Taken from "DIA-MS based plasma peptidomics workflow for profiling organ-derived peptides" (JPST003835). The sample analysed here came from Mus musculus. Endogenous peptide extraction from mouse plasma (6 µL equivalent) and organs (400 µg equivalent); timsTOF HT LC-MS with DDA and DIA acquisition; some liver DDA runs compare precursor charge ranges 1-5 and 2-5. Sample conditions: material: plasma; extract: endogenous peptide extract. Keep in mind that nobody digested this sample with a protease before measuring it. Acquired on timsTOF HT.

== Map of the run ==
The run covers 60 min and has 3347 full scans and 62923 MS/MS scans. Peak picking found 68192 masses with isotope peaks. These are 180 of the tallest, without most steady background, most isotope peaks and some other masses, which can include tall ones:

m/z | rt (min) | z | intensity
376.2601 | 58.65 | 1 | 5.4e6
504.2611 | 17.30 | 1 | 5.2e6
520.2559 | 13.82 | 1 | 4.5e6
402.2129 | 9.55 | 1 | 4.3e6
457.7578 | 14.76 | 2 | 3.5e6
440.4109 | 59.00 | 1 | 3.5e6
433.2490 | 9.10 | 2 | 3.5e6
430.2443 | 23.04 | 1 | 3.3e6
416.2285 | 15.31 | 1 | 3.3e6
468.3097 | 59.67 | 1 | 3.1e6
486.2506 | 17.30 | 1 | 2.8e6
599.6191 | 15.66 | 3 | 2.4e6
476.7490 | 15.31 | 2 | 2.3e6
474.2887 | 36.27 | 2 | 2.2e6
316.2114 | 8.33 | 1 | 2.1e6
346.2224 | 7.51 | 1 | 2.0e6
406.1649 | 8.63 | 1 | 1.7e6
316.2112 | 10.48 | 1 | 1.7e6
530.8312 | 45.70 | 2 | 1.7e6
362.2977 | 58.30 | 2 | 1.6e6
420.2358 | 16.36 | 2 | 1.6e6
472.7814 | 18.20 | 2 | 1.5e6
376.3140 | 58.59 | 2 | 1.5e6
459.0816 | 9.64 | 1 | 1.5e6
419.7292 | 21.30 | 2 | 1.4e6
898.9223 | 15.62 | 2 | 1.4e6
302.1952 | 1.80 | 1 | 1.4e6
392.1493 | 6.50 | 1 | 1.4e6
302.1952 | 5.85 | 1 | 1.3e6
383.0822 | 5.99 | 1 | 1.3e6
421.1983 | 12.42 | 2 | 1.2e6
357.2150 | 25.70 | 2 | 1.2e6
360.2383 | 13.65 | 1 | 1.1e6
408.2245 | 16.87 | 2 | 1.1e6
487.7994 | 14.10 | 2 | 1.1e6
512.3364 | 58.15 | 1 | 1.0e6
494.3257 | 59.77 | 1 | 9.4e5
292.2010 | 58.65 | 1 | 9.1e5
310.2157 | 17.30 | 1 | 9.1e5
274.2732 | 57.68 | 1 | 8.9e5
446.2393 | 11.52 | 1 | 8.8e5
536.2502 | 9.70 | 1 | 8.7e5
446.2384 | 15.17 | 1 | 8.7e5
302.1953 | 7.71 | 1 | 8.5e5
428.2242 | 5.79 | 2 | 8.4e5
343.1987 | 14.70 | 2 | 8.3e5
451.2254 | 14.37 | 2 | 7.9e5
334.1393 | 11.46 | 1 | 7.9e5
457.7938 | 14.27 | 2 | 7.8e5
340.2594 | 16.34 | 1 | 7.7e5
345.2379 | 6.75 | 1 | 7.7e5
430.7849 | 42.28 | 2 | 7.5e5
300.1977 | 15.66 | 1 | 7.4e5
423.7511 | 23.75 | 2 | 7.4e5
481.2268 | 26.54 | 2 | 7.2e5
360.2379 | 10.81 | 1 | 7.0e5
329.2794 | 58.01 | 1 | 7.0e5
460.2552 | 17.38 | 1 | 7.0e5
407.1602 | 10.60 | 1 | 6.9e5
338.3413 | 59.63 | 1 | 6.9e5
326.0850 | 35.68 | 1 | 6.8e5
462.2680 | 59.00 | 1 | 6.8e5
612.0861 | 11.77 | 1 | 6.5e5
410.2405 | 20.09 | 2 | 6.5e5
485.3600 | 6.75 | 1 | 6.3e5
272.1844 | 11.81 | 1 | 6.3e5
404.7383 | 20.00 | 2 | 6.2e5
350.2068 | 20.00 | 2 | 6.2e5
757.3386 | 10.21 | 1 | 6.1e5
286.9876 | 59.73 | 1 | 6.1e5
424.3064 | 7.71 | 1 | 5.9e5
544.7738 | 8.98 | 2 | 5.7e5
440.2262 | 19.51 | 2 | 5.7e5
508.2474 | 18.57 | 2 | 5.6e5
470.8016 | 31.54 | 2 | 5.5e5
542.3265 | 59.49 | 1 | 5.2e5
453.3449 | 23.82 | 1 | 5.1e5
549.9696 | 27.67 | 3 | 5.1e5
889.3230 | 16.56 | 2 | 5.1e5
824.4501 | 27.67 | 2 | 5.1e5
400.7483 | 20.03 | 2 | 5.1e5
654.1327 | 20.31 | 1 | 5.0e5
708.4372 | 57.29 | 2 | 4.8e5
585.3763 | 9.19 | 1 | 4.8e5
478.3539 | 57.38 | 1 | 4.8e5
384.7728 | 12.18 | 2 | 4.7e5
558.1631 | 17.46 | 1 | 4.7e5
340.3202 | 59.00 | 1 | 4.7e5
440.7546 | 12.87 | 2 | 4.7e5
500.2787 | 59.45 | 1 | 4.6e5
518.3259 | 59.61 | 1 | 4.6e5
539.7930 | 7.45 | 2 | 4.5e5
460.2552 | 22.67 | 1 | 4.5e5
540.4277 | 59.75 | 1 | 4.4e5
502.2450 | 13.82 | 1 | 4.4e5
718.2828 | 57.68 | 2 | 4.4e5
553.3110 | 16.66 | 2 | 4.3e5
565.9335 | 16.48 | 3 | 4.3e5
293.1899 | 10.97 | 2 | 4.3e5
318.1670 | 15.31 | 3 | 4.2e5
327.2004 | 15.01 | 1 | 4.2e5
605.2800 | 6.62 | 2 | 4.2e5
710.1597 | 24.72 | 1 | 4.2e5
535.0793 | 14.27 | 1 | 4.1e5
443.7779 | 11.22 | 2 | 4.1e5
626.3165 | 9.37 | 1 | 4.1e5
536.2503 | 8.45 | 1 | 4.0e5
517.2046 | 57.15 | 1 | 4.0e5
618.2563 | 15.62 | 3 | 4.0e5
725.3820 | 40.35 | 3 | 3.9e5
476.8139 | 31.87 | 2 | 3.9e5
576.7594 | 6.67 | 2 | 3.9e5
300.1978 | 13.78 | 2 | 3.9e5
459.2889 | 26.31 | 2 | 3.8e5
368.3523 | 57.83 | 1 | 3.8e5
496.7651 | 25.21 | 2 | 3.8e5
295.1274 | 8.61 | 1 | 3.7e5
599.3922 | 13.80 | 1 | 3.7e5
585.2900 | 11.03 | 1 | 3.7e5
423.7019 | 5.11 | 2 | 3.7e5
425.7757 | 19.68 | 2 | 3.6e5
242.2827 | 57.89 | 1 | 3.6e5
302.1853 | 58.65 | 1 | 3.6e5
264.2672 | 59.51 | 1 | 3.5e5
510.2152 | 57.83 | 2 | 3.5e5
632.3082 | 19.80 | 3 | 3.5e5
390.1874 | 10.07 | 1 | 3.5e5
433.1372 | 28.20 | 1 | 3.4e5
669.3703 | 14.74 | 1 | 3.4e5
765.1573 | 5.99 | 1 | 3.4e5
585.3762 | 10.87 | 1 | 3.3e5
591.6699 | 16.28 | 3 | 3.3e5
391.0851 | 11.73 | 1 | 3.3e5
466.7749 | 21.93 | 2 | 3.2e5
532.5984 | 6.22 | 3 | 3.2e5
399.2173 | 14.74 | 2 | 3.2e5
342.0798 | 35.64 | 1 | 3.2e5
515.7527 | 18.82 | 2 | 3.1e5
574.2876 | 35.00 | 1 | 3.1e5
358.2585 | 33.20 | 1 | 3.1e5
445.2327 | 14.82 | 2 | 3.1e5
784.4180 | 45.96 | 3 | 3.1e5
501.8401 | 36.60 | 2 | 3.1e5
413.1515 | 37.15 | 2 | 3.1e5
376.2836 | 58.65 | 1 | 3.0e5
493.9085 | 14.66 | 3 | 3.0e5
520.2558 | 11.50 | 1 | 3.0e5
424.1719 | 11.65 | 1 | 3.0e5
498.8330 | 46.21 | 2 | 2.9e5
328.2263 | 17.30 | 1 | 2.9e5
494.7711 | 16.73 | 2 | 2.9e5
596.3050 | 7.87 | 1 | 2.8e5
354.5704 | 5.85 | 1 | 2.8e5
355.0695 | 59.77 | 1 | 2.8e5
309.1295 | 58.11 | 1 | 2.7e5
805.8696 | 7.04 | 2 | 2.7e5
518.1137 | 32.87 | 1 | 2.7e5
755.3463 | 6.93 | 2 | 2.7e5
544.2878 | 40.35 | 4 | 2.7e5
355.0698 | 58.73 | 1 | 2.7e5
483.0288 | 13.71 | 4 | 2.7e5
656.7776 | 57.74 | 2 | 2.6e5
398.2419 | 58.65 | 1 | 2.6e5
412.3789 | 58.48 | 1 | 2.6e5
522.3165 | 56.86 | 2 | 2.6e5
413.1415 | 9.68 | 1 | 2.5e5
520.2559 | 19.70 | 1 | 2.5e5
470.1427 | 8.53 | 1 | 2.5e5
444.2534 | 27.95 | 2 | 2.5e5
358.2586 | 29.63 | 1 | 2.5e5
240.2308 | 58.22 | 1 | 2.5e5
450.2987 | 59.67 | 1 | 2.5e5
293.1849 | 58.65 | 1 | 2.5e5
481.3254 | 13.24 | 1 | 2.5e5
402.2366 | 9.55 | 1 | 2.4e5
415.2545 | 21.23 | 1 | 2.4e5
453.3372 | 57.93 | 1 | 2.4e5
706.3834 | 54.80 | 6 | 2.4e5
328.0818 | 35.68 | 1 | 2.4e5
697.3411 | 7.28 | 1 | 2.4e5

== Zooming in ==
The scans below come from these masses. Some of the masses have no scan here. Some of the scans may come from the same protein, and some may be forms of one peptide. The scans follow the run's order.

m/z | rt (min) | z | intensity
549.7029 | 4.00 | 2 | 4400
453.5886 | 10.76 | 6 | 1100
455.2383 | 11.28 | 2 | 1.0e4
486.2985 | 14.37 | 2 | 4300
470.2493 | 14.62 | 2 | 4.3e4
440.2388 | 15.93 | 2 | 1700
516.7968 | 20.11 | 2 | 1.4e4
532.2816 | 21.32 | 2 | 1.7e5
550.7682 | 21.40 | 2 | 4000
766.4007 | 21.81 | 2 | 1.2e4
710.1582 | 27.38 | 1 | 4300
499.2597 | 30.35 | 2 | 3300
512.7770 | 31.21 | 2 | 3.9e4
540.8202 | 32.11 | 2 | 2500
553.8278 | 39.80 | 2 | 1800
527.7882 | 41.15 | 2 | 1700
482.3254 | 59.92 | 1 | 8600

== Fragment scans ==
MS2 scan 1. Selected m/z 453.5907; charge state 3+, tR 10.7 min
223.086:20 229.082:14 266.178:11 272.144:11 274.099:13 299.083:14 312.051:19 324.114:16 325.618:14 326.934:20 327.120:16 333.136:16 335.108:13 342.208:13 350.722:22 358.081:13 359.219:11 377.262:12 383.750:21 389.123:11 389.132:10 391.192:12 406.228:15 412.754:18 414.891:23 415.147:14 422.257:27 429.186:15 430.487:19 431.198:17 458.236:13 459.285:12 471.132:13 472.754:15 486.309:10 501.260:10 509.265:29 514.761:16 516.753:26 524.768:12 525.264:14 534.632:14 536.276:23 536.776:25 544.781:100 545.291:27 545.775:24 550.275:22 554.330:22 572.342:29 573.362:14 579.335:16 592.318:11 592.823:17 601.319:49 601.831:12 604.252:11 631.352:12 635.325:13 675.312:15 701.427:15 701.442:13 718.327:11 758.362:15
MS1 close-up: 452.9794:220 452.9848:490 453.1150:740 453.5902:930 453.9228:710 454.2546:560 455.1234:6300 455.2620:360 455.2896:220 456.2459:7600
Assignments: no ion series assigned
ID: no peptide assigned

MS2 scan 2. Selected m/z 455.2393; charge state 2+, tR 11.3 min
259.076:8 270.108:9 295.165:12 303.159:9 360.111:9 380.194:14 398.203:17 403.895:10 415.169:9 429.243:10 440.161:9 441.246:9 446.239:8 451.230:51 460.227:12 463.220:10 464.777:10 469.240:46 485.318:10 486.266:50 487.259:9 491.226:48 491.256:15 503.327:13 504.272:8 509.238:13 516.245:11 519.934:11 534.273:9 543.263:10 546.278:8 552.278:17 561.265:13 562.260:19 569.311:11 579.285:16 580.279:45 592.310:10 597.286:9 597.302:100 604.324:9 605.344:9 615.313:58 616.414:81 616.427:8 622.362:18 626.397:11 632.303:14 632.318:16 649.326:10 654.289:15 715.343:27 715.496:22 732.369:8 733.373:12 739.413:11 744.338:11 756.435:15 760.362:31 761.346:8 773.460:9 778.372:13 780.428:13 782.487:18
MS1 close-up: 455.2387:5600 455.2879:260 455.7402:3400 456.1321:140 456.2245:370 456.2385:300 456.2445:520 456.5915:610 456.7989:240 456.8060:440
Assignments: 295.165 is y2, 622.362 is y5, 780.428 is y7, 487.259 is b5, 615.313 is b6, 778.372 is b7, 270.108 is b3-H2O, 398.203 is b4-H2O, 469.240 is b5-H2O, 597.302 is b6-H2O, 760.362 is b7-H2O, 761.346 is b7-NH3, 446.239 is prec-H2O++
ID: EGTKAQYL (prob. 0.95)
From: CCR4-NOT transcription complex subunit 3 (Cnot3, Q8K0V4)

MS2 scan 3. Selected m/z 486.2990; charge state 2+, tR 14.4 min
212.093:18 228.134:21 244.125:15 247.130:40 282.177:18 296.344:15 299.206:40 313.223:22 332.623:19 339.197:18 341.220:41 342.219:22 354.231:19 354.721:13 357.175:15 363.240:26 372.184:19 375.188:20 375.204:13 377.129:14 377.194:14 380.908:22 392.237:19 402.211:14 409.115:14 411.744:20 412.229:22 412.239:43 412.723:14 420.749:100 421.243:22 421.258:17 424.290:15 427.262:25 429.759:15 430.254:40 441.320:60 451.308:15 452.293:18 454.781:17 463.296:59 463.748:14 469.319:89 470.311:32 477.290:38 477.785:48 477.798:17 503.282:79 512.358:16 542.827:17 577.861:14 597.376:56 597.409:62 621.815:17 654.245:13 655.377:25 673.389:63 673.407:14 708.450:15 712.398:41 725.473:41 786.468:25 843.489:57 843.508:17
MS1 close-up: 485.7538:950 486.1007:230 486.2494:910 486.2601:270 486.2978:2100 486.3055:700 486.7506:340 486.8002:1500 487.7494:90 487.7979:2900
Assignments: 247.130 is y2, 375.188 is y3, 503.282 is y4, 673.389 is y6, 786.468 is y7, 843.489 is y8, 299.206 is b3, 469.319 is b5, 597.409 is b6, 725.473 is b7, 363.240 is b7++, 420.749 is b8++, 357.175 is y3-H2O, 655.377 is y6-H2O, 282.177 is b3-NH3, 339.197 is b4-NH3, 451.308 is b5-H2O, 452.293 is b5-NH3, 708.450 is b7-NH3, 354.231 is b7-H2O++, 354.721 is b7-NH3++, 411.744 is b8-H2O++, 412.239 is b8-NH3++, 441.320 is a5, 477.290 is prec-H2O++, 477.785 is prec-NH3++, 228.134 is int. GLG, 341.220 is int. GLGI
ID: KGLGIKQDI (prob. 0.99)
From: Protein sel-1 homolog 1 (Sel1l, Q9Z2G6)

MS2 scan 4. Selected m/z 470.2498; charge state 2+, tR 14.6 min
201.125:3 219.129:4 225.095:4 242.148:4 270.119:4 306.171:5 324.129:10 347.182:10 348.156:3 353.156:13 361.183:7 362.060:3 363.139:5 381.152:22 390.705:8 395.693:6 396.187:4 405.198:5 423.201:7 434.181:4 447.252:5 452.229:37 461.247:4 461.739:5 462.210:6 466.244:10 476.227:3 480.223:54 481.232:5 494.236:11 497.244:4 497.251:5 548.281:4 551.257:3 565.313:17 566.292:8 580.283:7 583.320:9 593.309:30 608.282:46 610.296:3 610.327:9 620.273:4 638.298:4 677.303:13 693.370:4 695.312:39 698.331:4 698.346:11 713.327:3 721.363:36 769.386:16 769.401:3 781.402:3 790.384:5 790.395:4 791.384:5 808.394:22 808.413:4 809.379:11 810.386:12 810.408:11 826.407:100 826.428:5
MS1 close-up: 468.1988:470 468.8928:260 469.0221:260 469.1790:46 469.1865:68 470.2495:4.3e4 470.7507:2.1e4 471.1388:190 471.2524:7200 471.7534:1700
Assignments: 583.320 is y5, 698.346 is y6, 769.386 is y7, 826.407 is y8, 242.148 is b3, 494.236 is b5, 593.309 is b6, 721.363 is b7, 361.183 is b7++, 808.394 is b8, 201.125 is y2-H2O, 565.313 is y5-H2O, 566.292 is y5-NH3, 809.379 is y8-NH3, 405.198 is y8-NH3++, 476.227 is b5-H2O, 790.384 is b8-H2O, 395.693 is b8-H2O++, 396.187 is b8-NH3++, 466.244 is a5, 693.370 is a7, 461.247 is prec-H2O++, 461.739 is prec-NH3++, 324.129 is int. ADH, 381.152 is int. GADH, 423.201 is int. ADHV, 452.229 is int. HVQS, 480.223 is int. DHVQ
ID: IGADHVQSL (prob. 0.95)
From: Transcription initiation factor TFIID subunit 6 (Taf6, Q62311)

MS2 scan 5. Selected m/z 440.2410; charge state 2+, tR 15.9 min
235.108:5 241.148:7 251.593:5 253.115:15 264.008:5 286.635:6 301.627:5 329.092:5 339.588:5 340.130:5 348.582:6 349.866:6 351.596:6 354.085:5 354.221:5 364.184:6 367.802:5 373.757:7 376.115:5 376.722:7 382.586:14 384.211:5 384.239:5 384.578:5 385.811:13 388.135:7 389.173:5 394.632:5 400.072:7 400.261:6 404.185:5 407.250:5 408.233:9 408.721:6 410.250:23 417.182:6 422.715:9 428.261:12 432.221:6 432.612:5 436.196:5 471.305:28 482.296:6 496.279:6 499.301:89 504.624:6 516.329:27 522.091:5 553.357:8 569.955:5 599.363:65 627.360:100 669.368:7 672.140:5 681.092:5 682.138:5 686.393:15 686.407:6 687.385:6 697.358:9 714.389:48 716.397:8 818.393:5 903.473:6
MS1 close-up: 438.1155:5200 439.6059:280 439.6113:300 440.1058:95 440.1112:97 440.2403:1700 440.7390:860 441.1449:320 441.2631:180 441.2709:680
Assignments: 253.115 is y2, 428.261 is b4, 499.301 is b5, 627.360 is b6, 714.389 is b7, 235.108 is y2-H2O, 410.250 is b4-H2O, 241.148 is b5-H2O++, 697.358 is b7-NH3, 471.305 is a5, 599.363 is a6, 686.393 is a7
ID: RGLTAQSF (prob. 0.95)
From: Pleckstrin homology domain-containing family M member 3 (Plekhm3, Q8BM47)

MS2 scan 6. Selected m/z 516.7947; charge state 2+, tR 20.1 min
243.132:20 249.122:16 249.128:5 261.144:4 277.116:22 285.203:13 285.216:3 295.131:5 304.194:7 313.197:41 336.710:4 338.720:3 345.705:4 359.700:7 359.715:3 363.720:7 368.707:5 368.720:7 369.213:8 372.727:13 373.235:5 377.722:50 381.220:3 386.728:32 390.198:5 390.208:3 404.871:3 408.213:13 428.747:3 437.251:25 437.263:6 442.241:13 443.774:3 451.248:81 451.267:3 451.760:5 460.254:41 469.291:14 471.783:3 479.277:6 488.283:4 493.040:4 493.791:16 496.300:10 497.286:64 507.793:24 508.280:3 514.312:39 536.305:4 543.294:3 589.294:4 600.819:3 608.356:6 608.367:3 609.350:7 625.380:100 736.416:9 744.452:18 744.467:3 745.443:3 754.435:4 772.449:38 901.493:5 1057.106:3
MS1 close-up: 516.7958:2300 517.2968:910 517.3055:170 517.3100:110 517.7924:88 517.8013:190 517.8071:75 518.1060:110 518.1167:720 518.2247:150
Assignments: 261.144 is y2, 408.213 is y3, 536.305 is y4, 313.197 is b3, 497.286 is b5, 625.380 is b6, 772.449 is b7, 386.728 is b7++, 901.493 is b8, 451.248 is b8++, 243.132 is y2-H2O, 390.198 is y3-H2O, 479.277 is b5-H2O, 608.356 is b6-NH3, 754.435 is b7-H2O, 377.722 is b7-H2O++, 442.241 is b8-H2O++, 285.203 is a3, 469.291 is a5, 744.452 is a7, 507.793 is prec-H2O++, 508.280 is prec-NH3++, 249.122 is int. FE-CO, 277.116 is int. FE, 460.254 is int. PSKF, 589.294 is int. PSKFE
ID: RGVPSKFEL (prob. 0.99)
From: HEAT repeat-containing protein 1 (Heatr1, G3X9B1)

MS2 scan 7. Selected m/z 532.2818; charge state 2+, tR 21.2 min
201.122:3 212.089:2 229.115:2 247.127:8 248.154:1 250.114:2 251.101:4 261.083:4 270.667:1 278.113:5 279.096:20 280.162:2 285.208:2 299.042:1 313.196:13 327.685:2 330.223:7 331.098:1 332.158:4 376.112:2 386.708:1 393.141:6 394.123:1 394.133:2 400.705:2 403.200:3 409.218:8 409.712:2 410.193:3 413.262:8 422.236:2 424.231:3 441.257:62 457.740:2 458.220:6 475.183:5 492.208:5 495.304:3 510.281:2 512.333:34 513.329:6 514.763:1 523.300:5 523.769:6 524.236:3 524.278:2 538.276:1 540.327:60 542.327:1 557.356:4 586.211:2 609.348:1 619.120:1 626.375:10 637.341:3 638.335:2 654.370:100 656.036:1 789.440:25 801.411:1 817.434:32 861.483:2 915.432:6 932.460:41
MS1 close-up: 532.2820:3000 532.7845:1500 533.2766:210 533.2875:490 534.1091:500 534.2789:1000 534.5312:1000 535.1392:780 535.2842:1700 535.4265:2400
Assignments: 247.127 is y2, 410.193 is y3, 524.236 is y4, 313.196 is b3, 441.257 is b4, 540.327 is b5, 270.667 is b5++, 654.370 is b6, 327.685 is b6++, 817.434 is b7, 409.218 is b7++, 932.460 is b8, 424.231 is b4-NH3, 523.300 is b5-NH3, 637.341 is b6-NH3, 400.705 is b7-NH3++, 915.432 is b8-NH3, 458.220 is b8-NH3++, 413.262 is a4, 512.333 is a5, 626.375 is a6, 789.440 is a7, 523.769 is prec-NH3++, 251.101 is int. YD-CO, 278.113 is int. NY, 279.096 is int. YD, 393.141 is int. NYD, 492.208 is int. VNYD
ID: RGVQVNYDL (prob. 0.99)
From: Protein sel-1 homolog 1 (Sel1l, Q9Z2G6)

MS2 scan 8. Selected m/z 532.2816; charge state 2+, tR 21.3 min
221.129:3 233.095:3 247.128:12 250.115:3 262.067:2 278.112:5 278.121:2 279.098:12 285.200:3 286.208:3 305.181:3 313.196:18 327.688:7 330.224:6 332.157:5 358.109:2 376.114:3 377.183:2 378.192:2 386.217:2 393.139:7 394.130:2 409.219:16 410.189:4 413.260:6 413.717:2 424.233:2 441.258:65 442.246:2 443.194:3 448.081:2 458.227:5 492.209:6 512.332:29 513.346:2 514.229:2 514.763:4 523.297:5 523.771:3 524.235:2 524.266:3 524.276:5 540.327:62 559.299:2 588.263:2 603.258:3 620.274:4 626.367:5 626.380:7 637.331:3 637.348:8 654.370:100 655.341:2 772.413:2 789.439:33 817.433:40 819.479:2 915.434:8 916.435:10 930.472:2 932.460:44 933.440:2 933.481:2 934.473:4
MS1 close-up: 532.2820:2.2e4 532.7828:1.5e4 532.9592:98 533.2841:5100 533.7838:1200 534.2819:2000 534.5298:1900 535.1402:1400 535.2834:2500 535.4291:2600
Same precursor as scan 7 and at about the same time. Shared peaks include that scan's b6, b6++, b7, b7++, b8, y2, y3 and y4.
Assignments: 247.128 is y2, 410.189 is y3, 524.235 is y4, 313.196 is b3, 441.258 is b4, 221.129 is b4++, 540.327 is b5, 654.370 is b6, 327.688 is b6++, 817.433 is b7, 409.219 is b7++, 932.460 is b8, 424.233 is b4-NH3, 523.297 is b5-NH3, 637.348 is b6-NH3, 915.434 is b8-NH3, 458.227 is b8-NH3++, 285.200 is a3, 413.260 is a4, 512.332 is a5, 789.439 is a7, 523.771 is prec-NH3++, 278.112 is int. NY, 279.098 is int. YD, 377.183 is int. VNY, 393.139 is int. NYD, 492.209 is int. VNYD
ID: RGVQVNYDL (prob. 0.99)
From: Protein sel-1 homolog 1 (Sel1l, Q9Z2G6)

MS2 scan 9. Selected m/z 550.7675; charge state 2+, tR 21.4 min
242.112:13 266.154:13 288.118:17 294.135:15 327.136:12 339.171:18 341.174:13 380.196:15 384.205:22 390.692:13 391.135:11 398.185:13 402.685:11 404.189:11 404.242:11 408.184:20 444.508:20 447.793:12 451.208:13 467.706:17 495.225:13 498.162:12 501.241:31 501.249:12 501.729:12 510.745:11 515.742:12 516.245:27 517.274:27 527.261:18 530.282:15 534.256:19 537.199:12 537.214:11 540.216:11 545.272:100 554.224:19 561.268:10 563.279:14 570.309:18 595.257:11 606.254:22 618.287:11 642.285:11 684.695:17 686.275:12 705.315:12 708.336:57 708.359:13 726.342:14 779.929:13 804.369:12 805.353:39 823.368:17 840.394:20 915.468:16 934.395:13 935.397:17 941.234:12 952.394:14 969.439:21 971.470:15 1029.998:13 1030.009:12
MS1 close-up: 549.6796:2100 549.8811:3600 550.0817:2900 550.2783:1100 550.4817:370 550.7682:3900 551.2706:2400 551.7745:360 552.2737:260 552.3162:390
Assignments: 971.470 is y8, 288.118 is b3, 563.279 is b5, 726.342 is b6, 840.394 is b7, 969.439 is b8, 545.272 is b5-H2O, 708.336 is b6-H2O, 823.368 is b7-NH3, 952.394 is b8-NH3, 554.224 is int. FYNE
ID: EGTKFYNEL (prob. 0.99)
From: Programmed cell death 6-interacting protein (Pdcd6ip, Q9WU78)

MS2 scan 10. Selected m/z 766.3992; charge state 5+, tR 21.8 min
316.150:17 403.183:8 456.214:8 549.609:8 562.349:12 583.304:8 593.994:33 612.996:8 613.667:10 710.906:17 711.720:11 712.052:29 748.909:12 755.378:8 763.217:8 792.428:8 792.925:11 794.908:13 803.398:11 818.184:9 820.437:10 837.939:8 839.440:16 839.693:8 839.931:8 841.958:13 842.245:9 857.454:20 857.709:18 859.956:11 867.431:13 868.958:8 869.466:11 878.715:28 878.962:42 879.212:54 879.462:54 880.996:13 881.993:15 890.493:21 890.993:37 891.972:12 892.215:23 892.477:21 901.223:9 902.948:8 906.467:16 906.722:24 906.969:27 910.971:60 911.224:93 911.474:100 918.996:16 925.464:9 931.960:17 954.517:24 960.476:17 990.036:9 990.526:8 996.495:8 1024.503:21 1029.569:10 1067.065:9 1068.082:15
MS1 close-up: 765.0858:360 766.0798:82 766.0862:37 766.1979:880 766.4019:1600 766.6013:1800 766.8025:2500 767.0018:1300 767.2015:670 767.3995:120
Assignments: no ion series assigned
ID: no reliable match

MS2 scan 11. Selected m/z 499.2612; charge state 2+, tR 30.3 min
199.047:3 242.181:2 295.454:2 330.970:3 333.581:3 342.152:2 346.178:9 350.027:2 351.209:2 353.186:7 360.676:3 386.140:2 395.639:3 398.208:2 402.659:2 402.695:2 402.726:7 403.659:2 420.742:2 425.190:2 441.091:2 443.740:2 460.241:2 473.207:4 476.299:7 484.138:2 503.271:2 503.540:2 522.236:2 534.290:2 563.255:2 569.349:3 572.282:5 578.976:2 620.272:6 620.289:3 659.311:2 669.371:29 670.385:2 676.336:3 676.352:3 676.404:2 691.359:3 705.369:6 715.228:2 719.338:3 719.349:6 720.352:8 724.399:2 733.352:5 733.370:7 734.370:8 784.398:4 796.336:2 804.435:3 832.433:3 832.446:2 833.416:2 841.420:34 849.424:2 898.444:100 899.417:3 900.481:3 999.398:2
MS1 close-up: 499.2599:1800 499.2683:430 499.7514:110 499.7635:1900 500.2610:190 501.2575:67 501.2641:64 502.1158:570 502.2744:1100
Assignments: 669.371 is y5, 784.398 is y6, 841.420 is y7, 898.444 is y8, 572.282 is b6, 719.349 is b7, 832.433 is b8, 691.359 is a7, 804.435 is a8
ID: VGGDSRFIF (prob. 0.99)
From: Growth factor receptor-bound protein 7 (Grb7, Q03160)

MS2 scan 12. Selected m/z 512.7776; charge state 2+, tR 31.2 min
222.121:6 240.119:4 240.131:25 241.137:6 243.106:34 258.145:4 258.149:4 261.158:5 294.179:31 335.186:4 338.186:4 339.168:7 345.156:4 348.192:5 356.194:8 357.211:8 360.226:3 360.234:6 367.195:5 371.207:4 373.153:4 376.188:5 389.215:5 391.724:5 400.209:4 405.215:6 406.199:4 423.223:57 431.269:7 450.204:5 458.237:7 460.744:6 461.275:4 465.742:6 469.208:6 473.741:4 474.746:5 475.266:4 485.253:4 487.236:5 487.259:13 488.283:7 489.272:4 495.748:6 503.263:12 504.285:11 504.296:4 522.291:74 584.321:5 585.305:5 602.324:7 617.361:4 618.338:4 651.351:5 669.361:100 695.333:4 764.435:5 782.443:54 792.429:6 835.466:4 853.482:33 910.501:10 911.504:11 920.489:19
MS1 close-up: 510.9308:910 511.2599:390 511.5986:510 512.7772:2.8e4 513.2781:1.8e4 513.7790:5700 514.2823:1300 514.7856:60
Assignments: 294.179 is y2, 423.223 is y3, 522.291 is y4, 669.361 is y5, 335.186 is y5++, 782.443 is y6, 391.724 is y6++, 853.482 is y7, 910.501 is y8, 243.106 is b3, 356.194 is b4, 503.263 is b5, 602.324 is b6, 405.215 is y3-H2O, 406.199 is y3-NH3, 504.285 is y4-H2O, 651.351 is y5-H2O, 764.435 is y6-H2O, 835.466 is y7-H2O, 338.186 is b4-H2O, 339.168 is b4-NH3, 485.253 is b5-H2O, 584.321 is b6-H2O, 585.305 is b6-NH3, 475.266 is a5, 258.145 is int. EK, 261.158 is int. LF, 357.211 is int. VEK, 360.226 is int. LFV, 376.188 is int. FVE, 389.215 is int. GALF, 489.272 is int. LFVE, 911.504 is y8 isotope
ID: NGALFVEKF (prob. 0.99)
From: Pyruvate carboxylase, mitochondrial (Pc, Q05920)

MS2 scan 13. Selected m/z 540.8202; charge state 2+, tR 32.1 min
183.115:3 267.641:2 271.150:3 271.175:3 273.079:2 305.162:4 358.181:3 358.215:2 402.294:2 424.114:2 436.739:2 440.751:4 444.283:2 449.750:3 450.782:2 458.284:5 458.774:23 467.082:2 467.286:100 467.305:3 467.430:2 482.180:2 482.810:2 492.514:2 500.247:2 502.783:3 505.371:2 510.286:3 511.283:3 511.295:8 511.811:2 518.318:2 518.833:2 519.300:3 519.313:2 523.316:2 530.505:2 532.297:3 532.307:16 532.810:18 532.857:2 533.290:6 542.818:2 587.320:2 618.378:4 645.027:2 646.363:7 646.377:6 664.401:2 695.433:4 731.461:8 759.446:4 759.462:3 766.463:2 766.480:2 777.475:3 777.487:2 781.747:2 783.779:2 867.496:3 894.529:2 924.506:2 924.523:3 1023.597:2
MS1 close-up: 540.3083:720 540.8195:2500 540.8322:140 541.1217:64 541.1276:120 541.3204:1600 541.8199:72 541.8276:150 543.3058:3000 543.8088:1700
Assignments: 695.433 is y5, 766.463 is y6, 867.496 is y7, 924.523 is y8, 533.290 is b5, 646.363 is b6, 759.446 is b7, 458.284 is b8++, 305.162 is y2-NH3, 532.307 is prec-NH3++, 532.810 is prec-NH3++ isotope
ID: RGTAFIIRF (prob. 0.99)
From: Cation-independent mannose-6-phosphate receptor (Igf2r, Q07113)

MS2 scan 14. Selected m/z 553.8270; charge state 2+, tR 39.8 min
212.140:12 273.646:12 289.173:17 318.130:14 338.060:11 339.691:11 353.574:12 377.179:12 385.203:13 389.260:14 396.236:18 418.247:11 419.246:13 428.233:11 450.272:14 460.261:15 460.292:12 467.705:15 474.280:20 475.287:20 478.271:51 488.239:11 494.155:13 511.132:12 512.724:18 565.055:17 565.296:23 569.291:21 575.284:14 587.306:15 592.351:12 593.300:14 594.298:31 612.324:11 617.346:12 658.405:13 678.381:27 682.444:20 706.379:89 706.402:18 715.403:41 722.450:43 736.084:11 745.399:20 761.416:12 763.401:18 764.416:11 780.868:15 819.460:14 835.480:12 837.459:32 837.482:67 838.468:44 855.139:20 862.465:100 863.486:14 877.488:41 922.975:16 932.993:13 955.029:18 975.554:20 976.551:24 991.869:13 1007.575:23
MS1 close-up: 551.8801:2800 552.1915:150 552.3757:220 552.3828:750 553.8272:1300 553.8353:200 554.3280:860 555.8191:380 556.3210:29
Assignments: 722.450 is y6, 837.482 is y7, 419.246 is y7++, 1007.575 is y9, 385.203 is b4, 587.306 is b6, 715.403 is b7, 862.465 is b8, 975.554 is b9, 819.460 is y7-H2O, 569.291 is b6-H2O, 318.130 is int. DTT, 478.271 is int. TTKF, 976.551 is b9 isotope
ID: VGLDTTKFIL (prob. 0.99)
From: Hydroxyacyl-coenzyme A dehydrogenase, mitochondrial (Hadh, Q61425)

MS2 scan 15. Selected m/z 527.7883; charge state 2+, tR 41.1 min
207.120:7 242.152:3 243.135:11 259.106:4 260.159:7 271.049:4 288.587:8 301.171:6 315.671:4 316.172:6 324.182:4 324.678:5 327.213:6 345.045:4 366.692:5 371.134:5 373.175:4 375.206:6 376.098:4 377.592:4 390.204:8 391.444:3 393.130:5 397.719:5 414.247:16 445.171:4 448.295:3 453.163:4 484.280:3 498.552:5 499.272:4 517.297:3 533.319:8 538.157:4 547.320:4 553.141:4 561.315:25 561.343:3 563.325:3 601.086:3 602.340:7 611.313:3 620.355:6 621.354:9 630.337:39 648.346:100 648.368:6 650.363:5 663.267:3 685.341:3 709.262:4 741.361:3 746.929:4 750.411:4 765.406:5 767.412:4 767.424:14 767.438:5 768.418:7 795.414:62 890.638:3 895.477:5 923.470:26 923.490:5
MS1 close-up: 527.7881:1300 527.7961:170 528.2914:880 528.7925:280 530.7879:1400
Assignments: 260.159 is y2, 327.213 is b3, 414.247 is b4, 561.315 is b5, 648.346 is b6, 324.678 is b6++, 795.414 is b7, 923.470 is b8, 242.152 is y2-H2O, 243.135 is y2-NH3, 390.204 is y3-NH3, 630.337 is b6-H2O, 315.671 is b6-H2O++, 533.319 is a5, 620.355 is a6, 767.424 is a7, 895.477 is a8
ID: RGLSFSFQL (prob. 0.99)
From: Phagosome assembly factor 1 (Phaf1, Q922R1)

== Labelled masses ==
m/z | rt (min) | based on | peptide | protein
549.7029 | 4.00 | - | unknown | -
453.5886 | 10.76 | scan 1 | unknown | -
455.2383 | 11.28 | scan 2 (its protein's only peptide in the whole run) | EGTKAQYL | Cnot3 (rests on one peptide)
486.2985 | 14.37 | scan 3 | KGLGIKQDI | Sel1l
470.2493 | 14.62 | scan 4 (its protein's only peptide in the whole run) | IGADHVQSL | Taf6 (rests on one peptide)
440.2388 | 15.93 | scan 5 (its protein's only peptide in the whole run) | RGLTAQSF | Plekhm3 (rests on one peptide)
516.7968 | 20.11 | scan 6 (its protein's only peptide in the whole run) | RGVPSKFEL | Heatr1 (rests on one peptide)
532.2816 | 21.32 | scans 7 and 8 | RGVQVNYDL | Sel1l
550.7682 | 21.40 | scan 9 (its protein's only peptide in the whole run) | EGTKFYNEL | Pdcd6ip (rests on one peptide)
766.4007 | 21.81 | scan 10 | unknown | -
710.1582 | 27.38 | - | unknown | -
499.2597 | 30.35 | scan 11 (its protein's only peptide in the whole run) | VGGDSRFIF | Grb7 (rests on one peptide)
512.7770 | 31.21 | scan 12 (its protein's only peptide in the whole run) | NGALFVEKF | Pc (rests on one peptide)
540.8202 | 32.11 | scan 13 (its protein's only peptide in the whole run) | RGTAFIIRF | Igf2r (rests on one peptide)
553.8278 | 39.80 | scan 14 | VGLDTTKFIL | Hadh
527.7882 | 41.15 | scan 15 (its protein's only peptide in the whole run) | RGLSFSFQL | Phaf1 (rests on one peptide)
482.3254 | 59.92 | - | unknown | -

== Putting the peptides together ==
- Scans 3, 7 and 8: 2 peptides of Protein sel-1 homolog 1 (Sel1l, Q9Z2G6). These scans cover residues 457-465 and 672-680 of its 790 residues.